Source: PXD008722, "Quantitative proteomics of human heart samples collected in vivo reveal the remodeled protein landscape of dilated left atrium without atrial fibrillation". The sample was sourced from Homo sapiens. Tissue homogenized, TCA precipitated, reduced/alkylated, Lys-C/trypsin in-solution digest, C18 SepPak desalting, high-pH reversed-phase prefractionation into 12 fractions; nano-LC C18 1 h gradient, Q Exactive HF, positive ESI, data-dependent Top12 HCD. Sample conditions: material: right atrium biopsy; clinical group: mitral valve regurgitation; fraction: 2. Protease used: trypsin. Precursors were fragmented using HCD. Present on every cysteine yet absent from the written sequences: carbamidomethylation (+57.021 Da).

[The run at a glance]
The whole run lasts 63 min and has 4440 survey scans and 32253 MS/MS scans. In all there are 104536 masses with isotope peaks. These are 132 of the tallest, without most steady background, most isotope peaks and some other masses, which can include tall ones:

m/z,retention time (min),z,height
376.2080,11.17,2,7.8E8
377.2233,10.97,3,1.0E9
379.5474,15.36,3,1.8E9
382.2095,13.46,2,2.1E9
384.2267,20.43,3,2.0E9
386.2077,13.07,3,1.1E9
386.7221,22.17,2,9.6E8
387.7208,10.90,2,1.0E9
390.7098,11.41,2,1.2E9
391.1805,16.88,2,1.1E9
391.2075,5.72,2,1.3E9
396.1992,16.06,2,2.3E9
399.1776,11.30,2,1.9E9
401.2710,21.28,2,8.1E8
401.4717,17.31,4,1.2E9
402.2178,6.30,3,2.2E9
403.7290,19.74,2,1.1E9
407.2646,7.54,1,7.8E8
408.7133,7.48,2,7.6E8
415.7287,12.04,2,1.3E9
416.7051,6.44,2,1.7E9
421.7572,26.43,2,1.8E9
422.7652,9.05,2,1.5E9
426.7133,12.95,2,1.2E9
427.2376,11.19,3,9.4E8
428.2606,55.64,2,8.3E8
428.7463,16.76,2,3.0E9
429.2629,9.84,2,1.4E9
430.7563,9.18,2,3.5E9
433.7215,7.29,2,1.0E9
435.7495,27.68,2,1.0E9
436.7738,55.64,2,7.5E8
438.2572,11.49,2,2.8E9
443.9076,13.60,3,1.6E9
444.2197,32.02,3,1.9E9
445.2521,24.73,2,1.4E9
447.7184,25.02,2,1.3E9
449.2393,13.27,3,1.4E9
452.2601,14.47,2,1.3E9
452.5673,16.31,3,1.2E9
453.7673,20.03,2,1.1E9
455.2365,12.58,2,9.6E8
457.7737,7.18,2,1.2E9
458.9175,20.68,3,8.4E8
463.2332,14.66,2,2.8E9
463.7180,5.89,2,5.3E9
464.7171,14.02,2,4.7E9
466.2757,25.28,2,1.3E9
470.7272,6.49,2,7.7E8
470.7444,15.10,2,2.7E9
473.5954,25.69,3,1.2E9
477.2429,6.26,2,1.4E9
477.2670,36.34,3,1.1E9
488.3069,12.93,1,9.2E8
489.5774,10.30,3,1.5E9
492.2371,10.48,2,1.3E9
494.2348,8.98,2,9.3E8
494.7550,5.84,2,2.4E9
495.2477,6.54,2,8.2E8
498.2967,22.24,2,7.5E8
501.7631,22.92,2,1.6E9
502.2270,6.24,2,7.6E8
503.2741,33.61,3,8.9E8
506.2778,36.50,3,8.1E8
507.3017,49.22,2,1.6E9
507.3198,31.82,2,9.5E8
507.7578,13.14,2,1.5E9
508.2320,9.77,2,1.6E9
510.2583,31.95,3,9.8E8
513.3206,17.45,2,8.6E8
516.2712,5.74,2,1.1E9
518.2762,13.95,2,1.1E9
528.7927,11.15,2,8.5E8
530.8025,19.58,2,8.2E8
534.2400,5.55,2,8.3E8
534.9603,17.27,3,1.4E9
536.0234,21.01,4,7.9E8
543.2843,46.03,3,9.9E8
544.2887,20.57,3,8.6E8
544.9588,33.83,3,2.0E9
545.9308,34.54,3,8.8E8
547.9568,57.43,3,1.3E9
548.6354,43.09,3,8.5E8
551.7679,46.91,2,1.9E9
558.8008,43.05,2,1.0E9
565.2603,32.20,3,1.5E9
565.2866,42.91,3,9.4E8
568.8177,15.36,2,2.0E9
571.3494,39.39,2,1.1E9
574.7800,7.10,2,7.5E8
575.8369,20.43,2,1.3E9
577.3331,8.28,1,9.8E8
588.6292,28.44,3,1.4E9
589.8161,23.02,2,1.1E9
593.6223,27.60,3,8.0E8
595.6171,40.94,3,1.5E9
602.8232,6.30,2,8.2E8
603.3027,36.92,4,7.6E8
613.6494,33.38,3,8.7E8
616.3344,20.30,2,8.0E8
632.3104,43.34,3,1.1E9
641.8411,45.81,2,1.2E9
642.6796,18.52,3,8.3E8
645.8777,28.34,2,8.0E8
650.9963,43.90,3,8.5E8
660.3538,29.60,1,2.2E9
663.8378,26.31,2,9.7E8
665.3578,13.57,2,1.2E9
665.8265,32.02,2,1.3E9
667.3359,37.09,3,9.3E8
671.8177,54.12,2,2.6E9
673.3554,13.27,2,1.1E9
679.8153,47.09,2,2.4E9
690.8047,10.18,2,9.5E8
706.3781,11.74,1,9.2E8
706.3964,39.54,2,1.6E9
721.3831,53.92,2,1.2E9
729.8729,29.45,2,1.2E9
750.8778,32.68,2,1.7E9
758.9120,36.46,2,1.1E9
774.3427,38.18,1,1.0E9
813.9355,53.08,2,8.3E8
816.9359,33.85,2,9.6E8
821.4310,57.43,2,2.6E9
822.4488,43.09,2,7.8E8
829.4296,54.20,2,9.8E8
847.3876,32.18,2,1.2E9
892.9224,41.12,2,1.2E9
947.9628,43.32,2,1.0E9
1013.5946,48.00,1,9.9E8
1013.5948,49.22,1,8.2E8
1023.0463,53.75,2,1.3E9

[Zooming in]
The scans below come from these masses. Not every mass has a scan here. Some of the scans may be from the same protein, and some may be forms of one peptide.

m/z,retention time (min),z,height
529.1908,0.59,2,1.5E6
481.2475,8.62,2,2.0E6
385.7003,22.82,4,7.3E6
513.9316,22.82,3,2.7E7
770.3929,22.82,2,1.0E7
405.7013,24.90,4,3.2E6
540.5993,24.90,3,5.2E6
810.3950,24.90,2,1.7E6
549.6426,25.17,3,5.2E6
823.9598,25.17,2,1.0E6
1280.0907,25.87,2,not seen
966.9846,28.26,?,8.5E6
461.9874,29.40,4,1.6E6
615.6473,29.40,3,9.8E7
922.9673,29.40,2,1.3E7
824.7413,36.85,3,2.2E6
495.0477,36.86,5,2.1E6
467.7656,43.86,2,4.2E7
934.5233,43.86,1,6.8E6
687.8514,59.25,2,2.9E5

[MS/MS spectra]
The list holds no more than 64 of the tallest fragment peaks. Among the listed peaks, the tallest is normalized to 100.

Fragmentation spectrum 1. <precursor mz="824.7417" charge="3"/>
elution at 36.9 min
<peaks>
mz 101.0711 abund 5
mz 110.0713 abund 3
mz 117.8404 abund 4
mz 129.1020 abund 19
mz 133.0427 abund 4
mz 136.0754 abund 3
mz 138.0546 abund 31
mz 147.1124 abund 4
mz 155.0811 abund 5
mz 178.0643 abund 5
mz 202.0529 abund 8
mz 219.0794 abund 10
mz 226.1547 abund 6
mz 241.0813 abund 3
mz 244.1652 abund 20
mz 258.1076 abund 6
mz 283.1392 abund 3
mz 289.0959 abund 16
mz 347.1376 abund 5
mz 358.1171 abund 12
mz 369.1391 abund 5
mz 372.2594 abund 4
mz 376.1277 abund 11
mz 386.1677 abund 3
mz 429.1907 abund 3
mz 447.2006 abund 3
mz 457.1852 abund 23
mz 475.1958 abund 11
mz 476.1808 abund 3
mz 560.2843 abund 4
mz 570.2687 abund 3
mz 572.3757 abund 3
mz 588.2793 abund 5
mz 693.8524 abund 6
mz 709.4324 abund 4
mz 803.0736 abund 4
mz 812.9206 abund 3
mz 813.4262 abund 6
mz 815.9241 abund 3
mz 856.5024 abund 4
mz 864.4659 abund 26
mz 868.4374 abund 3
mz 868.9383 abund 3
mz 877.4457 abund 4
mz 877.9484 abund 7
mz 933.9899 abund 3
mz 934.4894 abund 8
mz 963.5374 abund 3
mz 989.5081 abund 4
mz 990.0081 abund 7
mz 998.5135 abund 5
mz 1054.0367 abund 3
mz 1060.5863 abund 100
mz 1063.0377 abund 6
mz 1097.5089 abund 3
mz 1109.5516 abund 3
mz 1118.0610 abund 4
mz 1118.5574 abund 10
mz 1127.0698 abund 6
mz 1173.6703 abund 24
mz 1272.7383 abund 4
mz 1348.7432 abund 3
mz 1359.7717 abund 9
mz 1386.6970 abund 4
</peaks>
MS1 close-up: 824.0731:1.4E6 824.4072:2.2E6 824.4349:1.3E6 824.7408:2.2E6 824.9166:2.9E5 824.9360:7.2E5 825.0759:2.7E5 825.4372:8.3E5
Shortlist:
  AM(ox)QEQLENYDFTKFHSLKPK picked at isotope +2: highly likely
  AM(ox)QEQLEN(deam)YDFTKFHSLKPK picked at isotope +1: less likely
  AM(ox)QEQ(deam)LENYDFTKFHSLKPK picked at isotope +1: less likely
Source protein: EH domain-containing protein 4 (EHD4, Q9H223)
Ion assignments for the first candidate:
m/z 101.0711: Q immonium
m/z 110.0713: H immonium
m/z 129.1020: y1-H2O+
m/z 136.0754: Y immonium
m/z 147.1124: y1+
m/z 155.0811: b2-CH4SO+
m/z 219.0794: b2+
m/z 226.1547: y2-H2O+
m/z 244.1652: y2+
m/z 283.1392: b3-CH4SO+
m/z 347.1376: b3+
m/z 372.2594: y3+
m/z 476.1808: b4+
m/z 572.3757: y5+
m/z 709.4324: y6+
m/z 812.9206: y13++
m/z 813.4262: y13++ 13C
m/z 856.5024: y7+
m/z 868.4374: y14-H2O++
m/z 868.9383: y14-NH3++
m/z 877.4457: y14++
m/z 877.9484: y14++ 13C
m/z 933.9899: y15++
m/z 934.4894: y15++ 13C
m/z 989.5081: y16-NH3++
m/z 990.0081: y16-NH3++ 13C
m/z 1118.0610: y18-NH3++
m/z 1118.5574: y18-NH3++ 13C

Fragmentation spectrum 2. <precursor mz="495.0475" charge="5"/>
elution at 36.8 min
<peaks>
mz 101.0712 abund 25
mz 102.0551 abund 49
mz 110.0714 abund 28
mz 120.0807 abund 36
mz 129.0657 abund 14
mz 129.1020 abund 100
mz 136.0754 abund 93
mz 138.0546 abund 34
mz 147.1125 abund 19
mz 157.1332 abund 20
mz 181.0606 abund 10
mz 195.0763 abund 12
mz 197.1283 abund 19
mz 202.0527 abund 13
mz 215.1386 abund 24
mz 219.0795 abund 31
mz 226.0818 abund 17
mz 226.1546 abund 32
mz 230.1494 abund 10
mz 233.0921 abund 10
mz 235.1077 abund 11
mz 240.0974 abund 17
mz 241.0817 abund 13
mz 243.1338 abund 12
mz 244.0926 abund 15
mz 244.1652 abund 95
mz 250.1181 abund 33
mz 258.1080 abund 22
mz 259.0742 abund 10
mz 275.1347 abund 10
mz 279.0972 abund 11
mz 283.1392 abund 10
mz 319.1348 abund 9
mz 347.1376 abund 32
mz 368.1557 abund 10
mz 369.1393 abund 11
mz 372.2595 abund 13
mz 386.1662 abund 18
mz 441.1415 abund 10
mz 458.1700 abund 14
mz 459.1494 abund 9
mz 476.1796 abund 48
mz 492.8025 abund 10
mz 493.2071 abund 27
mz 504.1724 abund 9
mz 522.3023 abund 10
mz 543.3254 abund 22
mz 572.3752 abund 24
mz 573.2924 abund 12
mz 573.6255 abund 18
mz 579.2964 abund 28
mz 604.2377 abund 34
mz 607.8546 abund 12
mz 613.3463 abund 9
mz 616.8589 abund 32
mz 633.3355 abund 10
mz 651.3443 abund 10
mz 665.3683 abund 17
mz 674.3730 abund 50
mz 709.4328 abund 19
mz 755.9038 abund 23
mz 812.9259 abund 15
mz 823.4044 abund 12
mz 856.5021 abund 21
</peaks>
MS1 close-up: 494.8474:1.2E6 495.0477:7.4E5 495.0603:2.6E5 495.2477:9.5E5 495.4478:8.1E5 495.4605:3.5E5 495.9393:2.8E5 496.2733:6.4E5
Shortlist:
  AM(ox)QEQLENYDFTKFHSLKPK picked at isotope +1: almost certain
Source protein: EH domain-containing protein 4 (EHD4, Q9H223)
Ion assignments:
m/z 101.0712: Q immonium
m/z 102.0551: E immonium
m/z 110.0714: H immonium
m/z 120.0807: F immonium
m/z 129.1020: y1-H2O+
m/z 136.0754: Y immonium
m/z 147.1125: y1+
m/z 215.1386: internal-LE-CO
m/z 219.0795: b2+
m/z 226.0818: internal-EN-H2O
m/z 226.1546: y2-H2O+
m/z 230.1494: internal-TK
m/z 240.0974: internal-QE-H2O
m/z 243.1338: internal-LE
m/z 244.0926: internal-EN
m/z 244.1652: y2+
m/z 258.1080: internal-QE
m/z 279.0972: internal-YD
m/z 283.1392: b3-CH4SO+
m/z 347.1376: b3+
m/z 368.1557: internal-QEQ-H2O
m/z 372.2595: y3+
m/z 386.1662: internal-QEQ
m/z 458.1700: b4-H2O+
m/z 459.1494: b4-NH3+
m/z 476.1796: b4+
m/z 492.8025: y8++
m/z 543.3254: y9++
m/z 572.3752: y5+
m/z 604.2377: b5+
m/z 607.8546: y10-H2O++
m/z 616.8589: y10++
m/z 665.3683: y11-H2O++
m/z 674.3730: y11++
m/z 709.4328: y6+
m/z 755.9038: y12++
m/z 812.9259: y13++
m/z 856.5021: y7+

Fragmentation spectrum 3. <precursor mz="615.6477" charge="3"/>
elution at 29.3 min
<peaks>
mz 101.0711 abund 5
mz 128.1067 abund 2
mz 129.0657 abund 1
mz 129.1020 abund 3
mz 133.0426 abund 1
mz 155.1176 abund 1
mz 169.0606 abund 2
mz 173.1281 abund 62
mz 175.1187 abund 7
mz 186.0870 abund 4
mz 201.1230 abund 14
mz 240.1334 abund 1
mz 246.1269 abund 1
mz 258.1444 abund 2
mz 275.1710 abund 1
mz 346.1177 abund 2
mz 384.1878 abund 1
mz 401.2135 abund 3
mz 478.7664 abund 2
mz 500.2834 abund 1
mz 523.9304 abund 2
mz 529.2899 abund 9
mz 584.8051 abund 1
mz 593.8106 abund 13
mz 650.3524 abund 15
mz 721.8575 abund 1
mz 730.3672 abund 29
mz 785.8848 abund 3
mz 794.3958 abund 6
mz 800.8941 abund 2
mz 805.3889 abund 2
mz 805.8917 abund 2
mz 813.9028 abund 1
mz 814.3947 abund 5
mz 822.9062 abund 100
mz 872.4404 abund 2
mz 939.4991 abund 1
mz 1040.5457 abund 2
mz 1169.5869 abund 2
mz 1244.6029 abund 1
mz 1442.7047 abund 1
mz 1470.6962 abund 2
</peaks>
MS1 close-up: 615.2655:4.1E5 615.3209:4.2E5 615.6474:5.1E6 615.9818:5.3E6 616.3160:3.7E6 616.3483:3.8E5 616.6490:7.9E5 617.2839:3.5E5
Shortlist:
  TVGQCLETTAQRVPER: almost certain
Source protein: Medium-chain acyl-CoA ligase ACSF2, mitochondrial (ACSF2, Q96CM8)
Ion assignments:
m/z 101.0711: Q immonium
m/z 133.0426: C(cam) immonium
m/z 173.1281: a2+
m/z 175.1187: y1+
m/z 186.0870: internal-GQ
m/z 201.1230: b2+
m/z 240.1334: b3-H2O+
m/z 258.1444: b3+
m/z 346.1177: internal-GQC
m/z 384.1878: y3-NH3+
m/z 401.2135: y3+
m/z 478.7664: y8++
m/z 500.2834: y4+
m/z 529.2899: y9++
m/z 584.8051: y10-H2O++
m/z 593.8106: y10++
m/z 650.3524: y11++
m/z 721.8575: y12-NH3++
m/z 730.3672: y12++
m/z 785.8848: y13-NH3++
m/z 794.3958: y13++
m/z 813.9028: y14-H2O++
m/z 814.3947: y14-NH3++
m/z 822.9062: y14++
m/z 872.4404: y15++
m/z 939.4991: y8-NH3+
m/z 1040.5457: y9-NH3+
m/z 1169.5869: y10-NH3+
m/z 1442.7047: y12-NH3+

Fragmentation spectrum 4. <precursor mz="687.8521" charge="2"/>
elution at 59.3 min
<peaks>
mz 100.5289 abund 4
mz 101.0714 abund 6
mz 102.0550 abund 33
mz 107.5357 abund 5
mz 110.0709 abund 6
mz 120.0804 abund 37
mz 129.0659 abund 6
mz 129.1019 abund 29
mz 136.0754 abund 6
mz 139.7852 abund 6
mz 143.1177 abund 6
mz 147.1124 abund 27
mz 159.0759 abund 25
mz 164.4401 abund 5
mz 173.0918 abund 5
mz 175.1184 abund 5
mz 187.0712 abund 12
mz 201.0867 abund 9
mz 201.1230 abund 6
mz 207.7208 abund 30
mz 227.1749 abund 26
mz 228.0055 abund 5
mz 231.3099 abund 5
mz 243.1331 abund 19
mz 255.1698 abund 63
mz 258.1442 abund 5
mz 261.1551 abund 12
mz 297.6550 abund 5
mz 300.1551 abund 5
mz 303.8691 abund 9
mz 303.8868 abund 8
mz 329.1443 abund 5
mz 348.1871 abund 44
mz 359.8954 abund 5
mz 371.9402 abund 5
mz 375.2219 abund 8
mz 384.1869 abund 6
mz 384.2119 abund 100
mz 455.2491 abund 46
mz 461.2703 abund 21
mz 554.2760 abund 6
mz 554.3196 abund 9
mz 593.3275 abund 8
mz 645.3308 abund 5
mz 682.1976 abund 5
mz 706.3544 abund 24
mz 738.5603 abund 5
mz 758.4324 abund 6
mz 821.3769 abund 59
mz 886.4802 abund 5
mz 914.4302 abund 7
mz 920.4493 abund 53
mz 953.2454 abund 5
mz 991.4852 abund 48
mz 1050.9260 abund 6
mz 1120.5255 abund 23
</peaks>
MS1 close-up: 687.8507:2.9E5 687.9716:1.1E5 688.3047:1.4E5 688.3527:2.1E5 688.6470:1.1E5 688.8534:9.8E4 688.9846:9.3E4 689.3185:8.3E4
Shortlist:
  (fo)-LIEAVDNMLSNK: highly likely
Source protein: EH domain-containing protein 4 (EHD4, Q9H223)
Ion assignments:
m/z 102.0550: E immonium
m/z 129.1019: y1-H2O+
m/z 147.1124: y1+
m/z 173.0918: internal-EA-CO
m/z 201.0867: internal-EA
m/z 201.1230: internal-LS
m/z 227.1749: a2+
m/z 243.1331: internal-IE
m/z 255.1698: b2+
m/z 261.1551: y2+
m/z 300.1551: internal-EAV
m/z 329.1443: internal-VDN
m/z 348.1871: y3+
m/z 384.2119: b3+
m/z 455.2491: b4+
m/z 461.2703: y4+
m/z 554.3196: b5+
m/z 706.3544: y6+
m/z 821.3769: y7+
m/z 914.4302: b8+
m/z 920.4493: y8+
m/z 991.4852: y9+
m/z 1120.5255: y10+

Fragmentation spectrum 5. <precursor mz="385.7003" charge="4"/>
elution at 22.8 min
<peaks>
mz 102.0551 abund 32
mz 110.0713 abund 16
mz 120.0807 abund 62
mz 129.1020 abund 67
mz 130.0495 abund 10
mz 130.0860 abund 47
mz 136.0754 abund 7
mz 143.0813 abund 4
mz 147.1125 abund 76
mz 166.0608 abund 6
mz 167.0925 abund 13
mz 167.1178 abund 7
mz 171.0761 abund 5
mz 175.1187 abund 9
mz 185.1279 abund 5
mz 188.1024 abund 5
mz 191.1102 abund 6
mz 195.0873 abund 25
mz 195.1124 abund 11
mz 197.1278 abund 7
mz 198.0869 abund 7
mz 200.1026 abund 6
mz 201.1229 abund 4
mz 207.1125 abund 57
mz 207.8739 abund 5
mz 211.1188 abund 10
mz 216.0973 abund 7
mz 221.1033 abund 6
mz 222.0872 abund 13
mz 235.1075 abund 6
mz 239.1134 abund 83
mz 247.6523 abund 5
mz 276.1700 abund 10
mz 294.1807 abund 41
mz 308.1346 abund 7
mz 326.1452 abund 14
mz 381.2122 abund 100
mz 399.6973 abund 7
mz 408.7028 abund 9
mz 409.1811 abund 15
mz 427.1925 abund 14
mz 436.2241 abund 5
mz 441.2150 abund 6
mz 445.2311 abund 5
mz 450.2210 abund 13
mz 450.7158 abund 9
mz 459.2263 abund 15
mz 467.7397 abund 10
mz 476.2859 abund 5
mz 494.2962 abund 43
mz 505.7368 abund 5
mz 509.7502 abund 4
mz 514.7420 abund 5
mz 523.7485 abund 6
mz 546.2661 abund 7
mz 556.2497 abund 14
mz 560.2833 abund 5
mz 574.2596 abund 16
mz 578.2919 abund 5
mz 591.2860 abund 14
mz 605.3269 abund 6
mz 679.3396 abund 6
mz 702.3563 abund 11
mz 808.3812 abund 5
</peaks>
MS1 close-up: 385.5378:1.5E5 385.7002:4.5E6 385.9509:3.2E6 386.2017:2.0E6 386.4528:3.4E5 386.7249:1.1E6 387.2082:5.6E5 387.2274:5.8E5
Shortlist:
  THSTFKNTEISFK: almost certain
Source protein: Fatty acid-binding protein, heart (FABP3, P05413)
Ion assignments:
m/z 102.0551: E immonium
m/z 110.0713: H immonium
m/z 120.0807: F immonium
m/z 129.1020: y1-H2O+
m/z 130.0860: y1-NH3+
m/z 147.1125: y1+
m/z 188.1024: internal-NT-CO
m/z 191.1102: y3++
m/z 198.0869: internal-NT-H2O
m/z 201.1229: internal-IS
m/z 207.1125: internal-SF-CO
m/z 211.1188: a2+
m/z 216.0973: internal-NT
m/z 221.1033: b2-H2O+
m/z 235.1075: internal-SF
m/z 239.1134: b2+
m/z 247.6523: y4++
m/z 276.1700: y2-H2O+
m/z 294.1807: y2+
m/z 308.1346: b3-H2O+
m/z 326.1452: b3+
m/z 381.2122: y3+
m/z 399.6973: b7-H2O++
m/z 408.7028: b7++
m/z 409.1811: b4-H2O+
m/z 427.1925: b4+
m/z 450.2210: b8-H2O++
m/z 450.7158: b8-NH3++
m/z 459.2263: b8++
m/z 476.2859: y4-H2O+
m/z 494.2962: y4+
m/z 514.7420: b9-H2O++
m/z 523.7485: b9++
m/z 546.2661: a5+
m/z 556.2497: b5-H2O+
m/z 574.2596: b5+
m/z 605.3269: y5-H2O+
m/z 702.3563: b6+

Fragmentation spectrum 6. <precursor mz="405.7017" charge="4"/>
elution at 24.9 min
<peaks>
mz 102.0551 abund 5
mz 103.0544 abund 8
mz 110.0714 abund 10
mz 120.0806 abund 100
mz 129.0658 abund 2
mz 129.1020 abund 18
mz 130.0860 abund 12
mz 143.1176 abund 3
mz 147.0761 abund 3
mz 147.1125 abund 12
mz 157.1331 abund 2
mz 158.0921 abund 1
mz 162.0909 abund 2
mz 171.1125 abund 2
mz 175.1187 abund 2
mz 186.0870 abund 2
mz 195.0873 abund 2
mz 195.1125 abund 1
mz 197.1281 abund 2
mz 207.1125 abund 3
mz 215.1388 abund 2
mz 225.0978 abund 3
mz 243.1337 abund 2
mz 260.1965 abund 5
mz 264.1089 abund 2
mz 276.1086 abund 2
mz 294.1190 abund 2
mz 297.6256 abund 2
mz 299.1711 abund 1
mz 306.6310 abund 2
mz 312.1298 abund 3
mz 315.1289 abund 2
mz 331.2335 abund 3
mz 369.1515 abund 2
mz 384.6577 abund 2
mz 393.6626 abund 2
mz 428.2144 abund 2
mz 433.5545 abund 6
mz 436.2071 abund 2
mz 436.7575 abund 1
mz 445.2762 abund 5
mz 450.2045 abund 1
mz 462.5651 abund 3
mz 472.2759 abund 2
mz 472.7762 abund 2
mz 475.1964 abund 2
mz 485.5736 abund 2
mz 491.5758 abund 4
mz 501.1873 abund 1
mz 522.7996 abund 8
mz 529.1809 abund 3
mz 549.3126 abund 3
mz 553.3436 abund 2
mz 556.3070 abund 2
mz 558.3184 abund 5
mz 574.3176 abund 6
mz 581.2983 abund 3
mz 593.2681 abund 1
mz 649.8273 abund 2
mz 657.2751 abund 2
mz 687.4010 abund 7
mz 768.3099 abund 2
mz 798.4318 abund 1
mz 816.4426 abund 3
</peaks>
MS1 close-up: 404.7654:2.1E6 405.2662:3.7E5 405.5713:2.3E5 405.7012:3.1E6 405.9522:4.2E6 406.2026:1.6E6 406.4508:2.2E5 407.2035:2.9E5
Shortlist:
  FSSHGCKELENALK: almost certain
Source protein: Complement component C7 (C7, P10643)
Ion assignments:
m/z 102.0551: E immonium
m/z 110.0714: H immonium
m/z 120.0806: F immonium
m/z 129.1020: y1-H2O+
m/z 130.0860: y1-NH3+
m/z 147.1125: y1+
m/z 158.0921: internal-NA-CO
m/z 186.0870: internal-NA
m/z 195.0873: internal-HG
m/z 207.1125: a2+
m/z 215.1388: internal-EL-CO
m/z 225.0978: internal-SH
m/z 243.1337: internal-EL
m/z 260.1965: y2+
m/z 294.1190: internal-SSH-H2O
m/z 299.1711: internal-NAL
m/z 312.1298: internal-SSH
m/z 315.1289: internal-ENA
m/z 331.2335: y3+
m/z 369.1515: internal-SSHG
m/z 428.2144: internal-LENA
m/z 433.5545: y11+++
m/z 445.2762: y4+
m/z 462.5651: y12+++
m/z 472.7762: y8++
m/z 475.1964: internal-GCKE
m/z 491.5758: y13+++
m/z 556.3070: y5-H2O+
m/z 574.3176: y5+
m/z 581.2983: y10++
m/z 649.8273: y11++
m/z 687.4010: y6+
m/z 798.4318: y7-H2O+
m/z 816.4426: y7+

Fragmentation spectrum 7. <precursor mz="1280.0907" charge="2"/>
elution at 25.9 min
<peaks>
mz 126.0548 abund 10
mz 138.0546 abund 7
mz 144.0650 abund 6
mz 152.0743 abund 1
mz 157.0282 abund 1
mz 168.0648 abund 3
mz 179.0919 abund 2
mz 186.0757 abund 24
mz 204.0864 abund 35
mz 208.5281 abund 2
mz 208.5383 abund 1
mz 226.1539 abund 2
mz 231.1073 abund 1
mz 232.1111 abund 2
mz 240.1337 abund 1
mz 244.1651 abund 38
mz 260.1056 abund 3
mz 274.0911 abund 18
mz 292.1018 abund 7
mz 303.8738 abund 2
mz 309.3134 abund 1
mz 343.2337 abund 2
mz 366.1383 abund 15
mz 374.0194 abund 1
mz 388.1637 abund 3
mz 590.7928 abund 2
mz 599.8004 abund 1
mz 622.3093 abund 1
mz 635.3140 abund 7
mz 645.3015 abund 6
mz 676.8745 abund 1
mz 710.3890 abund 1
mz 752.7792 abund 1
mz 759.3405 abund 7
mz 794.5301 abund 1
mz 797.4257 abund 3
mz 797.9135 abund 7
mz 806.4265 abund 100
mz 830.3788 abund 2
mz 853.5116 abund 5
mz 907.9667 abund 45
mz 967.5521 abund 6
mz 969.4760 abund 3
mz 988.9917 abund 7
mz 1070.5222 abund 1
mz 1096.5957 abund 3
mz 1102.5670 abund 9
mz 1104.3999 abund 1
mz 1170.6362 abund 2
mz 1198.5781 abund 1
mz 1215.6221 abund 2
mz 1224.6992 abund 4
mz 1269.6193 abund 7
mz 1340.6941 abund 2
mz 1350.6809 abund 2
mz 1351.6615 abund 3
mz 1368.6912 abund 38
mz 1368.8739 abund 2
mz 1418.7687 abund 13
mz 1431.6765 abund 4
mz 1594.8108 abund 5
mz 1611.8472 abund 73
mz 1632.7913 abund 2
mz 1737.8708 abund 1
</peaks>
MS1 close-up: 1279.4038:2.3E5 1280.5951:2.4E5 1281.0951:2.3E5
Shortlist:
  CVQKENPLT(O-HexNAc1Hex1NeuAc2)QAVPK: highly likely
Source protein: Complement component C7 (C7, P10643)
Ion assignments:
m/z 138.0546: oxonium HexNAc fragment
m/z 144.0650: oxonium HexNAc fragment
m/z 168.0648: oxonium HexNAc-2H2O
m/z 186.0757: oxonium HexNAc-H2O
m/z 204.0864: oxonium HexNAc
m/z 226.1539: y2-H2O+
m/z 232.1111: a2+
m/z 244.1651: y2+
m/z 260.1056: b2+
m/z 274.0911: oxonium NeuAc-H2O
m/z 292.1018: oxonium NeuAc
m/z 343.2337: y3+
m/z 366.1383: oxonium HexHexNAc
m/z 388.1637: b3+
m/z 590.7928: b10-H2O++
m/z 599.8004: b10++
m/z 635.3140: b11++
m/z 645.3015: b5+
m/z 676.8745: y12++
m/z 759.3405: b6+
m/z 806.4265: Y0++
m/z 853.5116: y8+
m/z 907.9667: Y1++
m/z 967.5521: y9+
m/z 969.4760: b8+
m/z 1070.5222: b9+
m/z 1096.5957: y10+
m/z 1198.5781: b10+
m/z 1224.6992: y11+
m/z 1269.6193: b11+
m/z 1340.6941: a12+
m/z 1350.6809: b12-H2O+
m/z 1351.6615: b12-NH3+
m/z 1368.6912: b12+
m/z 1611.8472: Y0+

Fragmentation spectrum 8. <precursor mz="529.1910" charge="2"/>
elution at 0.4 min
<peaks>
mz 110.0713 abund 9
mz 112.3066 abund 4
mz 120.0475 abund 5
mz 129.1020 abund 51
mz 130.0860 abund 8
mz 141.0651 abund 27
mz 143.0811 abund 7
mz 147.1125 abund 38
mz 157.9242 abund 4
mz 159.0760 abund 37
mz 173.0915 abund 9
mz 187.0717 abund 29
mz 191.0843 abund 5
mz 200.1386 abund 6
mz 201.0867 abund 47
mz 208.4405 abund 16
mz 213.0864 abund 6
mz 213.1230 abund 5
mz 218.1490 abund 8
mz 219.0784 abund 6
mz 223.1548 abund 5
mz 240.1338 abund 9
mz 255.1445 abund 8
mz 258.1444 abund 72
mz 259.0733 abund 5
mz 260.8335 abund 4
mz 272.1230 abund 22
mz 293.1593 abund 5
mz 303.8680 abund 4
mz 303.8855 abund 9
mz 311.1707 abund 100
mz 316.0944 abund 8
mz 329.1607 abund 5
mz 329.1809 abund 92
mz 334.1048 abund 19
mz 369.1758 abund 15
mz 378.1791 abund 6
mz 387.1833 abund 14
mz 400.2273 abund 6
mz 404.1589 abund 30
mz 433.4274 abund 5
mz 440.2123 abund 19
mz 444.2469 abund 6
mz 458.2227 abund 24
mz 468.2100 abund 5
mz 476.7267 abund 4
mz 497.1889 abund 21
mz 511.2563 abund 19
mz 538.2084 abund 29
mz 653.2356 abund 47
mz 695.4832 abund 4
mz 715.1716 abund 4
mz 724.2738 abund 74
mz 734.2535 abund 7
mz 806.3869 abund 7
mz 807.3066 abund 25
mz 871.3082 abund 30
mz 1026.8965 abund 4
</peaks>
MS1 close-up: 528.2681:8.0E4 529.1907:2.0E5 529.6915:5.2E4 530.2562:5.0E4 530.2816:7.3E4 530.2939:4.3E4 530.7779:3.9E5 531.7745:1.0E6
Shortlist: no confident match

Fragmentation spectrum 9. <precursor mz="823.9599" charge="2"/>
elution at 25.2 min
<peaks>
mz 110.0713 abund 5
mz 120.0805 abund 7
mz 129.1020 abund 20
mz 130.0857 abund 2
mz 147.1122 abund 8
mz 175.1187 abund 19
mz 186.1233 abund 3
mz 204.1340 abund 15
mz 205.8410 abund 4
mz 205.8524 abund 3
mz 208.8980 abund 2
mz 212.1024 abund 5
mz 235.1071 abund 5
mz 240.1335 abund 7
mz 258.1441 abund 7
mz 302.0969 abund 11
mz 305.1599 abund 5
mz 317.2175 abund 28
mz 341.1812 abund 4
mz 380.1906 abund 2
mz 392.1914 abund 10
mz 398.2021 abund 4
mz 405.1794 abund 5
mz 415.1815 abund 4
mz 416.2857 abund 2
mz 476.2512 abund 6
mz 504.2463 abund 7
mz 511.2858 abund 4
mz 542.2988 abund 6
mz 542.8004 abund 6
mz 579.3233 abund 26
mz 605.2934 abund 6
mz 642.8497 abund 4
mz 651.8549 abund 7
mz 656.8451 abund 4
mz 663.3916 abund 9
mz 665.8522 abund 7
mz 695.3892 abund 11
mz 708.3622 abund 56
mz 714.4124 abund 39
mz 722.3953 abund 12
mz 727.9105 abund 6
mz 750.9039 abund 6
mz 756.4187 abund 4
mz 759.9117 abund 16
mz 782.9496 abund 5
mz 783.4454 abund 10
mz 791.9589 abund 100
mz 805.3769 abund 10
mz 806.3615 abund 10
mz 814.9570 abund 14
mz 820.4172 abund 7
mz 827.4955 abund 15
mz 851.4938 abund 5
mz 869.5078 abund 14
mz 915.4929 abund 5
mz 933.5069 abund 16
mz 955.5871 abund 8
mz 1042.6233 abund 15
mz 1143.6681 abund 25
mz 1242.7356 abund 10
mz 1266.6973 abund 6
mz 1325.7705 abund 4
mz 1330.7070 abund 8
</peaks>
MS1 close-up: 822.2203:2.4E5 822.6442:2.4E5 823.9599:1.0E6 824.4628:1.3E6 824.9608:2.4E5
Shortlist:
  KEM(ox)VTSKLPNSVLGK: almost certain
Source protein: EH domain-containing protein 4 (EHD4, Q9H223)
Ion assignments:
m/z 129.1020: y1-H2O+
m/z 130.0857: y1-NH3+
m/z 147.1122: y1+
m/z 186.1233: y2-H2O+
m/z 204.1340: y2+
m/z 212.1024: internal-PN
m/z 240.1335: b2-H2O+
m/z 258.1441: b2+
m/z 317.2175: y3+
m/z 341.1812: b3-CH4SO+
m/z 398.2021: internal-PNSV
m/z 405.1794: b3+
m/z 416.2857: y4+
m/z 476.2512: a4+
m/z 504.2463: b4+
m/z 511.2858: internal-PNSVL
m/z 605.2934: b5+
m/z 656.8451: b12-H2O++
m/z 663.3916: y13-CH4SO++
m/z 665.8522: b12++
m/z 695.3892: y13++
m/z 714.4124: y7+
m/z 722.3953: b13++
m/z 727.9105: y14-CH4SO++
m/z 750.9039: b14++
m/z 756.4187: b7-CH4SO+
m/z 759.9117: y14++
m/z 791.9589: precursor-CH4SO++
m/z 814.9570: precursor-H2O++
m/z 820.4172: b7+
m/z 827.4955: y8+
m/z 869.5078: b8-CH4SO+
m/z 915.4929: b8-H2O+
m/z 933.5069: b8+
m/z 955.5871: y9+
m/z 1042.6233: y10+
m/z 1143.6681: y11+
m/z 1242.7356: y12+
m/z 1266.6973: b12-CH4SO+
m/z 1325.7705: y13-CH4SO+
m/z 1330.7070: b12+

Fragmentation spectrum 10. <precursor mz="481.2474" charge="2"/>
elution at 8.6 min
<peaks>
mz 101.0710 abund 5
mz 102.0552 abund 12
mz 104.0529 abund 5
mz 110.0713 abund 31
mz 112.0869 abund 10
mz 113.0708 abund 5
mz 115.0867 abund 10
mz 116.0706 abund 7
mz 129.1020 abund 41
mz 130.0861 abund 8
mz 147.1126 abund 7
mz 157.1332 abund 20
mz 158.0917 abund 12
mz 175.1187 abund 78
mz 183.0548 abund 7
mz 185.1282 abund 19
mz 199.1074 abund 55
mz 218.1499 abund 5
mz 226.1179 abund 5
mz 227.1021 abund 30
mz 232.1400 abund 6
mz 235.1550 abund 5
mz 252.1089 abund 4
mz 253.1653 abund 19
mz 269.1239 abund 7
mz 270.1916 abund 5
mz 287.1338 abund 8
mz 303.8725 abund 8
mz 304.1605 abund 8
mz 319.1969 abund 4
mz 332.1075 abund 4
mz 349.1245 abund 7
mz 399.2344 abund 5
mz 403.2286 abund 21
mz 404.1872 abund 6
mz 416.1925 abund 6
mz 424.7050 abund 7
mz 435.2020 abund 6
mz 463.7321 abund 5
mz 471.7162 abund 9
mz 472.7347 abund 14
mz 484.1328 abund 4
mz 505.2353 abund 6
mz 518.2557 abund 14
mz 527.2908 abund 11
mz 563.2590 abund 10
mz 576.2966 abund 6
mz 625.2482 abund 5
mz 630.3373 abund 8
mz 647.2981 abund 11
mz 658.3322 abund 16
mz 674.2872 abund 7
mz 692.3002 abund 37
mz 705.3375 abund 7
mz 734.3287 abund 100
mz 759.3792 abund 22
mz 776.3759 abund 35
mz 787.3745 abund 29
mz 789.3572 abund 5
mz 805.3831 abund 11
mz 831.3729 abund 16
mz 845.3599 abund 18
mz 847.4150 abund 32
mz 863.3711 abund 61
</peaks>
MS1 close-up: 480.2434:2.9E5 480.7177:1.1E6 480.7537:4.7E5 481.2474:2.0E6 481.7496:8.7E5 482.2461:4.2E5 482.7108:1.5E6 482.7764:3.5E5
Shortlist:
  LREQMER: almost certain
Source protein: Medium-chain acyl-CoA ligase ACSF2, mitochondrial (ACSF2, Q96CM8)
Ion assignments:
m/z 101.0710: Q immonium
m/z 102.0552: E immonium
m/z 104.0529: M immonium
m/z 112.0869: R-NH3 immonium
m/z 158.0917: y1-NH3+
m/z 175.1187: y1+
m/z 253.1653: b2-NH3+
m/z 270.1916: b2+
m/z 287.1338: y2-NH3+
m/z 304.1605: y2+
m/z 399.2344: b3+
m/z 416.1925: y6-NH3++
m/z 424.7050: y6++
m/z 435.2020: y3+
m/z 472.7347: precursor-NH3++
m/z 527.2908: b4+
m/z 563.2590: y4+
m/z 630.3373: a5+
m/z 658.3322: b5+
m/z 674.2872: y5-H2O+
m/z 692.3002: y5+
m/z 759.3792: a6+
m/z 787.3745: b6+
m/z 831.3729: y6-NH3+

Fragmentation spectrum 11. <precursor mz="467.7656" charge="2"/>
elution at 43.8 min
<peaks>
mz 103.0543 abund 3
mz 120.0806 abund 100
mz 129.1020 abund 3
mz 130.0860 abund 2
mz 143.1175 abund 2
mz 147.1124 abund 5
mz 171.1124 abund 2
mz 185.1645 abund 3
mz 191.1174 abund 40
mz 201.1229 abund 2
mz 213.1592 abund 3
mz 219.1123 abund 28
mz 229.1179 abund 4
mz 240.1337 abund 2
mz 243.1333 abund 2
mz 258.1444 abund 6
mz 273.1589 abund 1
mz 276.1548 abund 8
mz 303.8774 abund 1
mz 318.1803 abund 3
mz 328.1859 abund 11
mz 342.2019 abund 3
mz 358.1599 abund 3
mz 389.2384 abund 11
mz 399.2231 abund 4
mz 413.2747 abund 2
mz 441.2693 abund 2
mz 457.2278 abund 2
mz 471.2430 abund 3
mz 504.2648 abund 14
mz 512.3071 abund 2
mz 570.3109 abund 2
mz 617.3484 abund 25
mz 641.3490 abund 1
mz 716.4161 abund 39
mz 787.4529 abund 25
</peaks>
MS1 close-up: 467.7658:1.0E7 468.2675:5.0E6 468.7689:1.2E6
Shortlist:
  FAVLDLEK: almost certain
Source protein: Myomesin-3 (MYOM3, Q5VTT5)
Ion assignments:
m/z 120.0806: F immonium
m/z 129.1020: y1-H2O+
m/z 130.0860: y1-NH3+
m/z 143.1175: internal-AV-CO
m/z 147.1124: y1+
m/z 171.1124: internal-AV
m/z 185.1645: internal-VL-CO
m/z 191.1174: a2+
m/z 201.1229: internal-LD-CO
m/z 213.1592: internal-VL
m/z 219.1123: b2+
m/z 229.1179: internal-LD
m/z 243.1333: internal-LE
m/z 258.1444: y2-H2O+
m/z 276.1548: y2+
m/z 318.1803: b3+
m/z 328.1859: internal-VLD
m/z 342.2019: internal-LDL
m/z 358.1599: internal-DLE
m/z 389.2384: y3+
m/z 399.2231: internal-AVLD
m/z 441.2693: internal-VLDL
m/z 471.2430: internal-LDLE
m/z 504.2648: y4+
m/z 617.3484: y5+
m/z 716.4161: y6+
m/z 787.4529: y7+

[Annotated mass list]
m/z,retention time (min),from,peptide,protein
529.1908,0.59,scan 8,unlabelled,-
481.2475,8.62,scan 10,LREQMER,ACSF2
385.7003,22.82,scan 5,THSTFKNTEISFK,FABP3
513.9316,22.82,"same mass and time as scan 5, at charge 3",THSTFKNTEISFK,FABP3
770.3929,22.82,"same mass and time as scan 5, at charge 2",THSTFKNTEISFK,FABP3
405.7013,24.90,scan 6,FSSHGCKELENALK,C7
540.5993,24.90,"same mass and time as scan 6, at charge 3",FSSHGCKELENALK,C7
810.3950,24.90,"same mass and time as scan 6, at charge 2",FSSHGCKELENALK,C7
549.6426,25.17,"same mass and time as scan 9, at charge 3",KEM(ox)VTSKLPNSVLGK,EHD4
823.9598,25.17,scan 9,KEM(ox)VTSKLPNSVLGK,EHD4
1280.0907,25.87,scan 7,CVQKENPLT(O-HexNAc1Hex1NeuAc2)QAVPK,C7
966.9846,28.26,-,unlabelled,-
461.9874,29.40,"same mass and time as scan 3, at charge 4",TVGQCLETTAQRVPER,ACSF2
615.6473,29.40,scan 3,TVGQCLETTAQRVPER,ACSF2
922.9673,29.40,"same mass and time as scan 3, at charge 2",TVGQCLETTAQRVPER,ACSF2
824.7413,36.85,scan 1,AM(ox)QEQLENYDFTKFHSLKPK picked at isotope +2,EHD4
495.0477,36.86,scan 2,AM(ox)QEQLENYDFTKFHSLKPK picked at isotope +1,EHD4
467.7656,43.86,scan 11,FAVLDLEK,MYOM3
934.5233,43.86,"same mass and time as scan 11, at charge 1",FAVLDLEK,MYOM3
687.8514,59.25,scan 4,(fo)-LIEAVDNMLSNK,EHD4

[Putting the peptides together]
- Scans 1, 2, 4 and 9: 3 peptides of EH domain-containing protein 4 (EHD4, Q9H223). These scans cover residues 361-392 and 472-486 of its 541 residues.
- Scans 3 and 10: 2 peptides of Medium-chain acyl-CoA ligase ACSF2, mitochondrial (ACSF2, Q96CM8). These scans cover residues 73-88 and 605-611 of its 615 residues.
- Scans 6 and 7: 2 peptides of Complement component C7 (C7, P10643). These scans cover residues 348-361 and 688-701 of its 843 residues.